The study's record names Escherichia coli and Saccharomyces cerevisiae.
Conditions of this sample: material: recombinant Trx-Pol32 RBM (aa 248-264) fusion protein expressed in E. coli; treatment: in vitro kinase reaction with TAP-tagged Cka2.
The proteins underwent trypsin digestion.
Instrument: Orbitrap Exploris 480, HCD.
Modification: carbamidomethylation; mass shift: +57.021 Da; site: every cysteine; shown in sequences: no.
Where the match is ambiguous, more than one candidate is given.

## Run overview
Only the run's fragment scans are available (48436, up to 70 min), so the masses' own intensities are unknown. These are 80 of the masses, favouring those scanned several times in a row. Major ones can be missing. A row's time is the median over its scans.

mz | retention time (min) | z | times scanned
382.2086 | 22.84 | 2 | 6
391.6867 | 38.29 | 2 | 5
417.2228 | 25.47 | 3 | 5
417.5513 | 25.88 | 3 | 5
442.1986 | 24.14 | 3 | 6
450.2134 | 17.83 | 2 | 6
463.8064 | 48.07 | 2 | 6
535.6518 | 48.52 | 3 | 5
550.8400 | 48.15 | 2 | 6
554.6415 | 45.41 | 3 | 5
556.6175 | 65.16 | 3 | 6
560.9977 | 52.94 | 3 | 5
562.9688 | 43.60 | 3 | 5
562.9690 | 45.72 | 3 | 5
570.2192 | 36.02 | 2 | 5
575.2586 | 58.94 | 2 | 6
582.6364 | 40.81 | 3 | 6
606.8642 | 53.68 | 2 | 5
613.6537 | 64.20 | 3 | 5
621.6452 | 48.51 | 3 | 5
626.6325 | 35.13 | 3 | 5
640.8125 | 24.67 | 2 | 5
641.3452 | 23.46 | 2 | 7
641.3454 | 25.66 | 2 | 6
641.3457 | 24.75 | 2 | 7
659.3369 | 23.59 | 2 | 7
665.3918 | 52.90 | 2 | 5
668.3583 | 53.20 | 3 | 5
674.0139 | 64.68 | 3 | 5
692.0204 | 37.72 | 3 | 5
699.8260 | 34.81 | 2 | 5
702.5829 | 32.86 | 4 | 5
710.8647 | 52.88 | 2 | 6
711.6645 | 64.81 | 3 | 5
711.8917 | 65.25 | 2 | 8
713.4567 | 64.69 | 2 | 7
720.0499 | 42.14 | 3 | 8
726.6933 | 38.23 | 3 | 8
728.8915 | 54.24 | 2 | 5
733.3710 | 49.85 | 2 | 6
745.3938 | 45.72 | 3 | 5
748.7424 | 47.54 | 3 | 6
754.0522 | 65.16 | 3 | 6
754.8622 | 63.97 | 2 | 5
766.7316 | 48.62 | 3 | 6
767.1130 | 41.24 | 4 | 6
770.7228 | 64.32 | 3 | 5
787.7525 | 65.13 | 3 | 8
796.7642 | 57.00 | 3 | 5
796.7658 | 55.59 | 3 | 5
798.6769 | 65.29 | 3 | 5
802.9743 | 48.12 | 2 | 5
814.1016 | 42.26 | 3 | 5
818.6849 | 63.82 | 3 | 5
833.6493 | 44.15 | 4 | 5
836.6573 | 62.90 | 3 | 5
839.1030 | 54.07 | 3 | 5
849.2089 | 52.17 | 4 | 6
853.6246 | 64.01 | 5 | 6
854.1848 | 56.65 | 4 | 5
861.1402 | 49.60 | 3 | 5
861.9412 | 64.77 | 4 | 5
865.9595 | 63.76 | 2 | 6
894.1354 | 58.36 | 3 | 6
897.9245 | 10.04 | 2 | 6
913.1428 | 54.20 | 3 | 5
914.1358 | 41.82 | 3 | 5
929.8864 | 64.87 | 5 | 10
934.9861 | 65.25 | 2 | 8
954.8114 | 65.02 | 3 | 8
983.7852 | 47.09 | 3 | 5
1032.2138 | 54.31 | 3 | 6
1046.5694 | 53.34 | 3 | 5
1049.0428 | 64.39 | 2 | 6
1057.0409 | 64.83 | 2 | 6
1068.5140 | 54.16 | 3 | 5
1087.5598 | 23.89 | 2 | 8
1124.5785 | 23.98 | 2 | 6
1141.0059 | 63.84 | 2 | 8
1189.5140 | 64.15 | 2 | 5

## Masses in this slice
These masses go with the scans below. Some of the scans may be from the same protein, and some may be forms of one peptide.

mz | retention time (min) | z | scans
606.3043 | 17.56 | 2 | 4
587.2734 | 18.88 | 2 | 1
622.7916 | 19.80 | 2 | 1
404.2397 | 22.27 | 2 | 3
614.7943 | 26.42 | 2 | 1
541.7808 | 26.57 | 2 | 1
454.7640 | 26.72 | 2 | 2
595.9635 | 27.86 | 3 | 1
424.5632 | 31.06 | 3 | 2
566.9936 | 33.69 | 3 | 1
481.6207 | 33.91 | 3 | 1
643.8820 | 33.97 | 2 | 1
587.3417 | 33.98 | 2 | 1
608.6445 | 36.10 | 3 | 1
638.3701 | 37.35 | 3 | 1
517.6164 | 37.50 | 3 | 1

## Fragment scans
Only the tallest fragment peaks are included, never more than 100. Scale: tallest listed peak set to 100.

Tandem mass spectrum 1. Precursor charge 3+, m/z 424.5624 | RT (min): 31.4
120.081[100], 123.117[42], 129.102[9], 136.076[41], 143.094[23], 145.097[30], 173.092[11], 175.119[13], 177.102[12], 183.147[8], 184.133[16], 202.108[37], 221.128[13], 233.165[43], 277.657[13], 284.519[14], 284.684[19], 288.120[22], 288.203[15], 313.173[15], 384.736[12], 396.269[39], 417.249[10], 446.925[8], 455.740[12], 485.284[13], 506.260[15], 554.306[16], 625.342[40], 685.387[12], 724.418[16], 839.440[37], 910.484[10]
Sequence: LFTADVAHELR [high, 99%]
Peak labels: 120.081 = imm. F; 145.097 = internal TA-CO; 173.092 = internal TA; 175.119 = y1; 233.165 = a2; 277.657 = y4 2+; 288.120 = internal TAD; 288.203 = y2; 313.173 = y5 2+; 417.249 = y3; 455.740 = y8 2+; 506.260 = y9 2+; 554.306 = y4; 625.342 = y5; 724.418 = y6; 839.440 = y7; 910.484 = y8

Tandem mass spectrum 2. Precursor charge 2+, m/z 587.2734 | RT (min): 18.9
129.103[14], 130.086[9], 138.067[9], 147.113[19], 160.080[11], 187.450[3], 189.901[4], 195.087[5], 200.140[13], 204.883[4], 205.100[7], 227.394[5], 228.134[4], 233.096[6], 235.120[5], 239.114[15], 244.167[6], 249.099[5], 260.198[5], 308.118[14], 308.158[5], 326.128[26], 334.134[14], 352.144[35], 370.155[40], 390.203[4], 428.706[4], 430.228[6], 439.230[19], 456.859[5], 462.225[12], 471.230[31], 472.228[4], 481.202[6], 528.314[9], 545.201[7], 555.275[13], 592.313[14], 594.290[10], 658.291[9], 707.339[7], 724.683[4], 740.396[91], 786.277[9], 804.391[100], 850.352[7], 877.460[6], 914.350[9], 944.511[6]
Sequence: MTHPDGM[Oxidation]QIK [high, 99%]
Peak labels: 129.103 = y1-H2O; 130.086 = y1-NH3; 147.113 = y1; 205.100 = a2; 233.096 = b2; 235.120 = internal HP; 239.114 = internal TH; 260.198 = y2; 352.144 = b3-H2O; 370.155 = b3; 439.230 = y8-CH4SO 2+; 462.225 = y8-H2O 2+; 471.230 = y8 2+; 528.314 = y5-CH4SO; 545.201 = internal PDGM[Oxidation]Q; 555.275 = p-CH4SO 2+; 592.313 = y5; 658.291 = internal PDGM[Oxidation]QI; 707.339 = y6; 740.396 = y7-CH4SO; 804.391 = y7; 850.352 = b8-CH4SO; 914.350 = b8

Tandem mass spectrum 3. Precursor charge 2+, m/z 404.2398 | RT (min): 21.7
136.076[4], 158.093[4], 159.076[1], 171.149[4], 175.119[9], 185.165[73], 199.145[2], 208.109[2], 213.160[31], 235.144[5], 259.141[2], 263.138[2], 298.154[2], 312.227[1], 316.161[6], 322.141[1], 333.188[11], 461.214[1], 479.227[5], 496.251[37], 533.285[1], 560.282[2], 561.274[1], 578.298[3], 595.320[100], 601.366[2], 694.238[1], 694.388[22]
Sequence: IVVYGTR [high, 99%]
Peak labels: 136.076 = imm. Y; 158.093 = y1-NH3; 159.076 = internal GT; 171.149 = internal VV-CO; 175.119 = y1; 185.165 = a2; 199.145 = internal VV; 213.160 = b2; 235.144 = internal VY-CO; 259.141 = y2-NH3; 263.138 = internal VY; 312.227 = b3; 316.161 = y3-NH3; 322.141 = internal YGT; 333.188 = y3; 479.227 = y4-NH3; 496.251 = y4; 578.298 = y5-NH3; 595.320 = y5; 694.388 = y6

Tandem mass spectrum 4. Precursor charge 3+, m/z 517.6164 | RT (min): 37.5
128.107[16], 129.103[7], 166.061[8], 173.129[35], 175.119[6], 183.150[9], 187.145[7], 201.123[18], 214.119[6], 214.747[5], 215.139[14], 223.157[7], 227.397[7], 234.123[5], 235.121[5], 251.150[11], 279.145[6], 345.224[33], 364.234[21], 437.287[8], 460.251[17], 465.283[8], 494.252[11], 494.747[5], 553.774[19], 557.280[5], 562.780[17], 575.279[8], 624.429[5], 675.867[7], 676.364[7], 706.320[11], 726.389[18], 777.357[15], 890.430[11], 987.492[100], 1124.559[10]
Sequence: VTLIHPIAMDDGLR [high, 99%]
Peak labels: 173.129 = a2; 175.119 = y1; 187.145 = internal TL-CO; 201.123 = b2; 215.139 = internal TL; 223.157 = internal IH-CO; 235.121 = internal HP; 251.150 = internal IH; 345.224 = y3; 364.234 = internal LIH; 460.251 = y4; 465.283 = internal TLIH; 494.252 = y9 2+; 553.774 = y10-H2O 2+; 562.780 = y10 2+; 575.279 = y5; 675.867 = y12 2+; 676.364 = y12 2+ isotope; 706.320 = y6; 726.389 = y13 2+; 777.357 = y7; 987.492 = y9; 1124.559 = y10

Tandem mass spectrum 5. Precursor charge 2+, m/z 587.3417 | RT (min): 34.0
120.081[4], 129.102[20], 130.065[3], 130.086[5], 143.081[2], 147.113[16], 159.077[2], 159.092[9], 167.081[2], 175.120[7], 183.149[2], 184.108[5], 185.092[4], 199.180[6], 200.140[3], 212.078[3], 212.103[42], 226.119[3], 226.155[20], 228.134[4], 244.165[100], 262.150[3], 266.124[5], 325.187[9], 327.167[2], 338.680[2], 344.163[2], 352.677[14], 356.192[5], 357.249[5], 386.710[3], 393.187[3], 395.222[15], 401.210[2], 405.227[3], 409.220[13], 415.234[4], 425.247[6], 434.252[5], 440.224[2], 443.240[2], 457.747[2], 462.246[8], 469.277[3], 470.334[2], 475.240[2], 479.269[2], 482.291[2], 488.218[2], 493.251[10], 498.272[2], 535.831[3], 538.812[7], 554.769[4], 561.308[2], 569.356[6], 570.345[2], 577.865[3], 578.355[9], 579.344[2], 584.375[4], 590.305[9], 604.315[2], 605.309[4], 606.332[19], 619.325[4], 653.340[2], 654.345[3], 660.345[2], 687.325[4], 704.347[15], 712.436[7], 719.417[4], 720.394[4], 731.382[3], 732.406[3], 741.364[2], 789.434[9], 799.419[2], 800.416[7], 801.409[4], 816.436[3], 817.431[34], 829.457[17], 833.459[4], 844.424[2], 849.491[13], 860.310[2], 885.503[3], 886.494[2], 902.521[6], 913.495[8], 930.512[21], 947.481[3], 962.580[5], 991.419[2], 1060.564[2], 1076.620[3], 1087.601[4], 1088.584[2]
Sequence: PNIHQNLLPK [high, 99%]
Peak labels: 129.102 = y1-H2O; 130.086 = y1-NH3; 147.113 = y1; 184.108 = a2; 200.140 = internal NI-CO; 212.103 = b2; 226.155 = y2-H2O; 228.134 = internal NI; 244.165 = y2; 266.124 = internal HQ; 325.187 = b3; 344.163 = b6-NH3 2+; 352.677 = b6 2+; 356.192 = internal QNL; 357.249 = y3; 409.220 = b7 2+; 425.247 = y7 2+; 434.252 = a4; 462.246 = b4; 469.277 = internal QNLL; 470.334 = y4; 493.251 = internal NIHQ; 538.812 = y9 2+; 584.375 = y5; 590.305 = b5; 687.325 = b6-NH3; 704.347 = b6; 712.436 = y6; 789.434 = a7; 799.419 = b7-H2O; 817.431 = b7; 849.491 = y7; 902.521 = a8; 913.495 = b8-NH3; 930.512 = b8; 962.580 = y8; 1076.620 = y9

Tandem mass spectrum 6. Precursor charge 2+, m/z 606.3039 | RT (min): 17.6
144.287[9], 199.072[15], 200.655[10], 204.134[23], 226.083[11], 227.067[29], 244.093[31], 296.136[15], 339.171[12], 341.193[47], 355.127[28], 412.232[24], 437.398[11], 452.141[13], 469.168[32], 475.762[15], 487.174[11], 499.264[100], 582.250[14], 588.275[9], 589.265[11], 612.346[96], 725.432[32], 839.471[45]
Sequence: EDQNLISAHGK [high, 99%]
Peak labels: 204.134 = y2; 227.067 = b2-H2O; 244.093 = internal DQ; 296.136 = internal SAH; 341.193 = y3; 355.127 = b3-H2O; 412.232 = y4; 469.168 = b4-H2O; 475.762 = y9-NH3 2+; 487.174 = b4; 499.264 = y5; 582.250 = b5-H2O; 612.346 = y6; 725.432 = y7; 839.471 = y8

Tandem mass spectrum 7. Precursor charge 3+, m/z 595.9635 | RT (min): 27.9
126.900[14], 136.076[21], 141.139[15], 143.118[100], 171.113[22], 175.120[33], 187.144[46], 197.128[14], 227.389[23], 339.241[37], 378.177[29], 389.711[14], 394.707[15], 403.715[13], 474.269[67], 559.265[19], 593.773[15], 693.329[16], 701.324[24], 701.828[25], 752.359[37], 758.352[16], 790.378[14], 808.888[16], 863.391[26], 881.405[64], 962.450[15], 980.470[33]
Sequence: GITINTS[Dehydrated]HVEYDTPTR [low, 60%] / GITINT[Dehydrated]SHVEYDTPTR [very low, 25%]
Positional isomers that this scan does not fully resolve.
Peak labels under the best match: 136.076 = imm. Y; 143.118 = a2; 171.113 = b2; 175.120 = y1; 394.707 = b8-H2O 2+; 403.715 = b8 2+; 474.269 = y4; 559.265 = y9 2+; 593.773 = y10 2+; 701.324 = y12 2+; 701.828 = y12 2+ isotope; 752.359 = y6; 863.391 = y7-H2O; 881.405 = y7; 962.450 = y8-H2O; 980.470 = y8

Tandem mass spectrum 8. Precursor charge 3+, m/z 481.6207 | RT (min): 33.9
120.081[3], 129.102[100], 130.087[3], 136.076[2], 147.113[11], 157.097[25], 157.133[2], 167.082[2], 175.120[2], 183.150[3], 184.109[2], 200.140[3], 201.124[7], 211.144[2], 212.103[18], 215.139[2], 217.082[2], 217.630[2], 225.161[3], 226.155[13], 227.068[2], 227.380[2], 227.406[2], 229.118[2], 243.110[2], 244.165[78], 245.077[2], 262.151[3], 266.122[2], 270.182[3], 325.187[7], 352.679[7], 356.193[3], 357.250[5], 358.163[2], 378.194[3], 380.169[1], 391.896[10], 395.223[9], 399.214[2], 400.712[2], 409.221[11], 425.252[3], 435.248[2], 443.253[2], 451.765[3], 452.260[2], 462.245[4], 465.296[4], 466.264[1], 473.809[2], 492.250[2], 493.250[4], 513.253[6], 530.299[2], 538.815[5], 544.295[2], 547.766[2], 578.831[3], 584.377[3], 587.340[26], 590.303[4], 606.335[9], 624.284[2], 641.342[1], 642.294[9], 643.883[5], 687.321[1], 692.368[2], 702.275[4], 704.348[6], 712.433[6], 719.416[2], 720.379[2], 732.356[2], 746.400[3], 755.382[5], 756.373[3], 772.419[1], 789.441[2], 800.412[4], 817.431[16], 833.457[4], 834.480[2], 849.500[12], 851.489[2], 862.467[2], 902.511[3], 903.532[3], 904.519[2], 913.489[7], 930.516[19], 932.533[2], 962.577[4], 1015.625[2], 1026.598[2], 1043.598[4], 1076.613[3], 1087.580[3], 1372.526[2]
Against scan 5, the neutral mass is about 269.17 Da heavier. Recurring here: scan 5's y3, y5, y6, y7, y7 2+, y8, y9 and y9 2+.
Sequence: GVLPNIHQNLLPK [high, 99%]
Peak labels: 129.102 = a2; 130.087 = y1-NH3; 147.113 = y1; 157.097 = b2; 183.150 = internal LP-CO; 184.109 = internal PN-CO; 211.144 = internal LP; 212.103 = internal PN; 226.155 = y2-H2O; 243.110 = internal QN; 244.165 = y2; 266.122 = internal HQ; 270.182 = b3; 325.187 = internal LPN; 356.193 = internal QNL; 357.250 = y3; 380.169 = internal HQN; 391.896 = y10 3+; 425.252 = y7 2+; 462.245 = internal PNIH; 493.250 = internal NIHQ; 530.299 = y9-NH3 2+; 538.815 = y9 2+; 578.831 = y10-NH3 2+; 584.377 = y5; 587.340 = y10 2+; 590.303 = internal PNIHQ; 643.883 = y11 2+; 704.348 = internal PNIHQN; 712.433 = y6; 849.500 = y7; 962.577 = y8; 1076.613 = y9

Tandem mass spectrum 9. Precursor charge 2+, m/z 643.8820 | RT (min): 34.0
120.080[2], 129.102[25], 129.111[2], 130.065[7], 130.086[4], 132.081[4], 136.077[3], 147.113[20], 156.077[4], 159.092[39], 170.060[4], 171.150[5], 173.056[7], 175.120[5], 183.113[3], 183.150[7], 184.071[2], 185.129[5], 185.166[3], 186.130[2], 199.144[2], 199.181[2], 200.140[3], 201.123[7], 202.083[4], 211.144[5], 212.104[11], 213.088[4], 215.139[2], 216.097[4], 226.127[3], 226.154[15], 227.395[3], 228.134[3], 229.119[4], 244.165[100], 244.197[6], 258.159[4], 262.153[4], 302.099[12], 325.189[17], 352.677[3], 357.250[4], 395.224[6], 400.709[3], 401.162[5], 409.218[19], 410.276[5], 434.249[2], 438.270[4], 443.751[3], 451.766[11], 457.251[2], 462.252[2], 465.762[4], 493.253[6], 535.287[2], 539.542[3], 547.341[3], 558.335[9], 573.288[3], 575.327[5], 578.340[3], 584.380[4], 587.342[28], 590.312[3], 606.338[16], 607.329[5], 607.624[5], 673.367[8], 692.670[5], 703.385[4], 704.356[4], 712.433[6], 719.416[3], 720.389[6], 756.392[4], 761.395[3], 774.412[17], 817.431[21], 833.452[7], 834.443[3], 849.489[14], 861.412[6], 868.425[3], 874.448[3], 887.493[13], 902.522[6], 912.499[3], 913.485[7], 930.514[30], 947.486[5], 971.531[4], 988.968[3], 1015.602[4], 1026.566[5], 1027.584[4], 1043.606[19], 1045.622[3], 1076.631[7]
Against scan 5, the neutral mass is about 113.08 Da heavier. Shared peaks include that scan's y1, y2, y3, y5, y6, y7 and y9. Moved by the same mass: scan 5's b2 to 325.189 (b3 here), b3 to 438.270 (b4 here), b4 to 575.327 (b5 here), b5 to 703.385 (b6 here), b6 to 817.431 (b7 here).
Sequence: LPNIHQNLLPK [high, 99%]
Peak labels: 129.102 = y1-H2O; 130.086 = y1-NH3; 147.113 = y1; 183.150 = a2; 200.140 = internal NI-CO; 211.144 = b2; 212.104 = internal PN; 226.154 = y2-H2O; 228.134 = internal NI; 244.165 = y2; 325.189 = b3; 357.250 = y3; 400.709 = b7-NH3 2+; 409.218 = b7 2+; 410.276 = a4; 438.270 = b4; 457.251 = b8-NH3 2+; 465.762 = b8 2+; 493.253 = internal NIHQ; 575.327 = b5; 584.380 = y5; 587.342 = y10 2+; 703.385 = b6; 712.433 = y6; 817.431 = b7; 849.489 = y7; 902.522 = a8; 912.499 = b8-H2O; 913.485 = b8-NH3; 930.514 = b8; 1015.602 = a9; 1026.566 = b9-NH3; 1043.606 = b9; 1076.631 = y9

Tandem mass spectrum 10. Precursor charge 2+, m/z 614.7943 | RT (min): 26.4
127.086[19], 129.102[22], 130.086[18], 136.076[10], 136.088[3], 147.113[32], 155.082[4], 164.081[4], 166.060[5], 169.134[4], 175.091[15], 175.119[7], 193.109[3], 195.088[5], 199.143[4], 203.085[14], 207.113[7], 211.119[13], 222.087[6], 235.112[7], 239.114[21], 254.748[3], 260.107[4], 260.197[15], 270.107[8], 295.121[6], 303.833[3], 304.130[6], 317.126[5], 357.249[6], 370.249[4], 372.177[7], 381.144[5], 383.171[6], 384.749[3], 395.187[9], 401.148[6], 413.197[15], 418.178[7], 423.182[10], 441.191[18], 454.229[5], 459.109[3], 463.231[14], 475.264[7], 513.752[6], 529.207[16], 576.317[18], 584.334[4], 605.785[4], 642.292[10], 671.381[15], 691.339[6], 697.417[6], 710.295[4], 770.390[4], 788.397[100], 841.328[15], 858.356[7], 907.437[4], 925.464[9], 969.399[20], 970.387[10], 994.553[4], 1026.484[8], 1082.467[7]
Relative to scan 2, the neutral mass is about 55.04 Da heavier. Shared peaks include that scan's y1 and y2. Moved by the same mass: that scan's b8 to 969.399 (b9 here).
Sequence: AMTHPDGMQIK [high, 99%]
Peak labels: 129.102 = y1-H2O; 130.086 = y1-NH3; 147.113 = y1; 175.091 = a2; 203.085 = b2; 211.119 = internal TH-CO; 239.114 = internal TH; 260.107 = internal MQ; 260.197 = y2; 270.107 = internal PDG; 304.130 = b3; 317.126 = internal GMQ; 401.148 = internal PDGM; 413.197 = a4; 423.182 = b4-H2O; 441.191 = b4; 454.229 = y8-H2O 2+; 463.231 = y8 2+; 513.752 = y9 2+; 529.207 = internal PDGMQ; 576.317 = y5; 605.785 = p-H2O 2+; 642.292 = internal PDGMQI; 691.339 = y6; 710.295 = b7; 770.390 = y7-H2O; 788.397 = y7; 841.328 = b8; 907.437 = y8-H2O; 925.464 = y8; 969.399 = b9; 1026.484 = y9; 1082.467 = b10

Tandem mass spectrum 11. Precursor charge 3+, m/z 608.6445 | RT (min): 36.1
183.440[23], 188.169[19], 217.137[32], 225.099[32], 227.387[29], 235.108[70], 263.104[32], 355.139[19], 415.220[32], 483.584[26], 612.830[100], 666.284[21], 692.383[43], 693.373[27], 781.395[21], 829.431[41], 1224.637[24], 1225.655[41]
Sequence: DFLSHPGGIAHFEQLR [fairly high, 90%]
Peak labels: 225.099 = internal SH; 235.108 = a2; 263.104 = b2; 415.220 = y6 2+; 483.584 = y13 3+; 612.830 = y11 2+; 692.383 = y5; 829.431 = y6; 1224.637 = y11

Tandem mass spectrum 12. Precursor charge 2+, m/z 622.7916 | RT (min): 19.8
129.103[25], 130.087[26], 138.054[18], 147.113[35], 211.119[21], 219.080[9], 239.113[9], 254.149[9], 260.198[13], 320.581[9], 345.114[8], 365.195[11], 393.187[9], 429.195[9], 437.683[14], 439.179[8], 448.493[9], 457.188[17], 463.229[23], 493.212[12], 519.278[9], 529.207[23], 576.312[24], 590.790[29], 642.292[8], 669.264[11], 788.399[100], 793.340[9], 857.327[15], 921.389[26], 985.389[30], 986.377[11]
Against scan 10, the neutral mass is about 15.99 Da heavier. Shared peaks include that scan's y1, y2, y5, y7 and y8 2+. Moved by the same mass: that scan's b2 to 219.080, b4 to 457.188, b8 to 857.327, b9 to 985.389.
Sequence: AM[Oxidation]THPDGMQIK [high, 99%]
Peak labels: 129.103 = y1-H2O; 130.087 = y1-NH3; 147.113 = y1; 211.119 = internal TH-CO; 219.080 = b2; 239.113 = internal TH; 260.198 = y2; 393.187 = b4-CH4SO; 429.195 = a4; 439.179 = b4-H2O; 457.188 = b4; 463.229 = y8 2+; 529.207 = internal PDGMQ; 576.312 = y5; 590.790 = p-CH4SO 2+; 642.292 = internal PDGMQI; 669.264 = b6; 788.399 = y7; 857.327 = b8; 921.389 = b9-CH4SO; 985.389 = b9

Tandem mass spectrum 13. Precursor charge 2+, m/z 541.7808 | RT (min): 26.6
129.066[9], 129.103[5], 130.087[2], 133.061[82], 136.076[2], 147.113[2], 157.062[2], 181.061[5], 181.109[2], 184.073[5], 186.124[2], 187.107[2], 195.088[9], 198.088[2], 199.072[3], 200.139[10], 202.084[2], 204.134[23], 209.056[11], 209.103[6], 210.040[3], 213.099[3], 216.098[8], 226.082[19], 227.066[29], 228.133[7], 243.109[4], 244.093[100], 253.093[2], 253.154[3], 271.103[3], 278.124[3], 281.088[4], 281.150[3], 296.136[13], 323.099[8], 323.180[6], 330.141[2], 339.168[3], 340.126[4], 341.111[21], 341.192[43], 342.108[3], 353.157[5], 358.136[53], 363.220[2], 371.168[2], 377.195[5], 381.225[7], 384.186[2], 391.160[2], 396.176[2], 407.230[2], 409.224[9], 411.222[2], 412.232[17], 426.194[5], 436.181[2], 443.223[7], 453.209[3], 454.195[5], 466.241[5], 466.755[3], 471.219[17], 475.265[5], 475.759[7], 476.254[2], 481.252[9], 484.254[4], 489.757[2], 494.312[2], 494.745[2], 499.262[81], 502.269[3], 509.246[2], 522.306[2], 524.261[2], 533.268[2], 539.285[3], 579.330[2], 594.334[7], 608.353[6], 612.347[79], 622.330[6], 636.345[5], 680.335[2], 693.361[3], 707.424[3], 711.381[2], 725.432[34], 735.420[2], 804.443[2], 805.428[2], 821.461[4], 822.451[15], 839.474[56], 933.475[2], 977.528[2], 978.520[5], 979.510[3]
Against scan 6, this peptide measures about 129.05 Da lighter. Recurring here: scan 6's y2, y3, y4, y5, y6, y7 and y8. Shifted by that mass: that scan's b4 to 358.136 (b3 here).
Sequence: DQNLISAHGK [high, 99%]
Peak labels: 129.103 = y1-H2O; 130.087 = y1-NH3; 147.113 = y1; 181.109 = internal AH-CO; 186.124 = y2-H2O; 187.107 = y2-NH3; 195.088 = internal HG; 200.139 = internal NL-CO; 204.134 = y2; 209.103 = internal AH; 216.098 = a2; 226.082 = b2-H2O; 227.066 = b2-NH3; 228.133 = internal NL; 243.109 = internal QN; 244.093 = b2; 278.124 = internal SAH-H2O; 296.136 = internal SAH; 323.180 = y3-H2O; 330.141 = a3; 340.126 = b3-H2O; 341.111 = b3-NH3; 341.192 = y3; 353.157 = internal SAHG; 358.136 = b3; 363.220 = y7 2+; 412.232 = y4; 443.223 = a4; 453.209 = b4-H2O; 454.195 = b4-NH3; 471.219 = b4; 475.265 = y9-H2O 2+; 475.759 = y9-NH3 2+; 481.252 = y5-H2O; 499.262 = y5; 533.268 = p-NH3 2+; 594.334 = y6-H2O; 612.347 = y6; 707.424 = y7-H2O; 725.432 = y7; 821.461 = y8-H2O; 822.451 = y8-NH3; 839.474 = y8

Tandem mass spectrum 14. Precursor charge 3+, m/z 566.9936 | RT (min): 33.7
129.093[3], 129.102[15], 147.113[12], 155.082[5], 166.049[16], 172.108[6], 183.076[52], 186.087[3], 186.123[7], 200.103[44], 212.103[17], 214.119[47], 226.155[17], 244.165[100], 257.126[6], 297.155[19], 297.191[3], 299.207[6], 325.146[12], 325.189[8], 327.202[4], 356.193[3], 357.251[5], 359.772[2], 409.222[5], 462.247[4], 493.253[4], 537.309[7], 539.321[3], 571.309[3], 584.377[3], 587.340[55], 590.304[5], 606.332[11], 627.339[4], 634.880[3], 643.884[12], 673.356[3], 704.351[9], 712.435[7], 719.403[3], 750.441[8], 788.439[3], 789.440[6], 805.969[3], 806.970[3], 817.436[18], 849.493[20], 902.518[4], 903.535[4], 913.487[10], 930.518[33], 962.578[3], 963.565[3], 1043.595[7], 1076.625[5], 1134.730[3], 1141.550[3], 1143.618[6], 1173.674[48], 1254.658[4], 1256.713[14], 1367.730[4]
Against scan 8, the neutral mass is about 256.12 Da heavier. The peaks in common include that scan's y3, y5, y6, y7, y8, y9, y10 2+ and y11 2+.
Sequence: AQGGVLPNIHQNLLPK [high, 99%]
Peak labels: 129.102 = y1-H2O; 147.113 = y1; 172.108 = a2; 183.076 = b2-NH3; 186.087 = internal QG; 200.103 = b2; 212.103 = internal PN; 214.119 = internal GGV; 226.155 = y2-H2O; 244.165 = y2; 257.126 = b3; 325.189 = internal LPN; 327.202 = internal GGVL; 356.193 = internal QNL; 357.251 = y3; 462.247 = internal PNIH; 493.253 = internal NIHQ; 584.377 = y5; 587.340 = y10 2+; 590.304 = internal PNIHQ; 643.884 = y11 2+; 704.351 = internal PNIHQN; 712.435 = y6; 719.403 = b14-H2O 2+; 750.441 = y14 2+; 849.493 = y7; 962.578 = y8; 1076.625 = y9; 1173.674 = y10

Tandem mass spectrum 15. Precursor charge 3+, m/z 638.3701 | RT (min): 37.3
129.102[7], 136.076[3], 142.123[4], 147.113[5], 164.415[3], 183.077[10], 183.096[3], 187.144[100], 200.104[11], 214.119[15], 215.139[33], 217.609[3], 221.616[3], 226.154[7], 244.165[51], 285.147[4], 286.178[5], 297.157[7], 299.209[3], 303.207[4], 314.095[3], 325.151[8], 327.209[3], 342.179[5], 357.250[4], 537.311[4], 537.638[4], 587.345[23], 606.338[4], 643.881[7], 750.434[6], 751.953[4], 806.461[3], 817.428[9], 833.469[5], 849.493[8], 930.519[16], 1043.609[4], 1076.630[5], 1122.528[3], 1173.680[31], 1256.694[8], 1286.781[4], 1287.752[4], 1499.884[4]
Relative to scan 14, this peptide measures about 214.13 Da heavier. Recurring here: that scan's y2, y3, y7, y9, y10, y10 2+, y11 2+ and y14 2+.
Sequence: TIAQGGVLPNIHQNLLPK [high, 99%]
Peak labels: 129.102 = y1-H2O; 147.113 = y1; 187.144 = a2; 200.104 = internal AQ; 214.119 = internal GGV; 215.139 = b2; 226.154 = y2-H2O; 244.165 = y2; 286.178 = b3; 342.179 = internal QGGV; 357.250 = y3; 587.345 = y10 2+; 643.881 = y11 2+; 750.434 = y14 2+; 849.493 = y7; 1076.630 = y9; 1173.680 = y10; 1286.781 = y11; 1499.884 = y14

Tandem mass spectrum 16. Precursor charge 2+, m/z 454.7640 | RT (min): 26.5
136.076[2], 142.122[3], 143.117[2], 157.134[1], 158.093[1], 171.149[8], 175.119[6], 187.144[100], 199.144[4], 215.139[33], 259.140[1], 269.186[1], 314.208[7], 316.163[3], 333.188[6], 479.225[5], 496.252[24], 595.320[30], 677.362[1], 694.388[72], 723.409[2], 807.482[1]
Relative to scan 3, the neutral mass is about 101.05 Da heavier. Recurring here: that scan's y1, y3, y4, y5 and y6. Shifted by that mass: that scan's b2 to 314.208 (b3 here).
Sequence: TIVVYGTR [high, 99%]
Peak labels: 136.076 = imm. Y; 158.093 = y1-NH3; 171.149 = internal VV-CO; 175.119 = y1; 187.144 = a2; 199.144 = internal VV; 215.139 = b2; 259.140 = y2-NH3; 314.208 = b3; 316.163 = y3-NH3; 333.188 = y3; 479.225 = y4-NH3; 496.252 = y4; 595.320 = y5; 677.362 = y6-NH3; 694.388 = y6

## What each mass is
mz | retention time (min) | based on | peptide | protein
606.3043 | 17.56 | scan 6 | EDQNLISAHGK | crp
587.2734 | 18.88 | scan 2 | MTHPDGM[Oxidation]QIK | crp
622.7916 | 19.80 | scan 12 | AM[Oxidation]THPDGMQIK | crp
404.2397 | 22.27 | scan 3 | IVVYGTR | crp
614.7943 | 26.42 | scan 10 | AMTHPDGMQIK | crp
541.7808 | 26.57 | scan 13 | DQNLISAHGK | crp
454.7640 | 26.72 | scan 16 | TIVVYGTR | crp
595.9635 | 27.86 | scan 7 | GITINTS[Dehydrated]HVEYDTPTR (site uncertain) | tufA
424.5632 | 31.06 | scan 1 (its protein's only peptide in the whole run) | LFTADVAHELR | basS (rests on one peptide)
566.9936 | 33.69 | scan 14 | AQGGVLPNIHQNLLPK | HTA1 (or a close relative)
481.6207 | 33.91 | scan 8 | GVLPNIHQNLLPK | HTA1 (or a close relative)
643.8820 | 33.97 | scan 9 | LPNIHQNLLPK | HTA1 (or a close relative)
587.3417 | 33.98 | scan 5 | PNIHQNLLPK | HTA1 (or a close relative)
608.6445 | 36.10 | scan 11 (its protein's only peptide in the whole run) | DFLSHPGGIAHFEQLR | nanR (rests on one peptide)
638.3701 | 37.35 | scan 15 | TIAQGGVLPNIHQNLLPK | HTA1 (or a close relative)
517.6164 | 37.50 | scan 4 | VTLIHPIAMDDGLR | tufA

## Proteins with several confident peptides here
- Scans 2, 3, 6, 10, 12, 13 and 16: 6 peptides of cAMP-activated global transcriptional regulator CRP (crp, P0ACK0). These scans cover residues 157-167 and 192-210 of its 210 residues.
- Scans 4 and 7: 2 peptides of Elongation factor Tu (tufA, P0A6N3). These scans cover residues 60-75 and 361-374 of its 394 residues.
- Scans 5, 8, 9, 14 and 15: 5 peptides of Histone H2A.1 (HTA1, P04911, Saccharomyces cerevisiae). These scans cover residues 103-120 of its 132 residues. Each could also come from a close relative.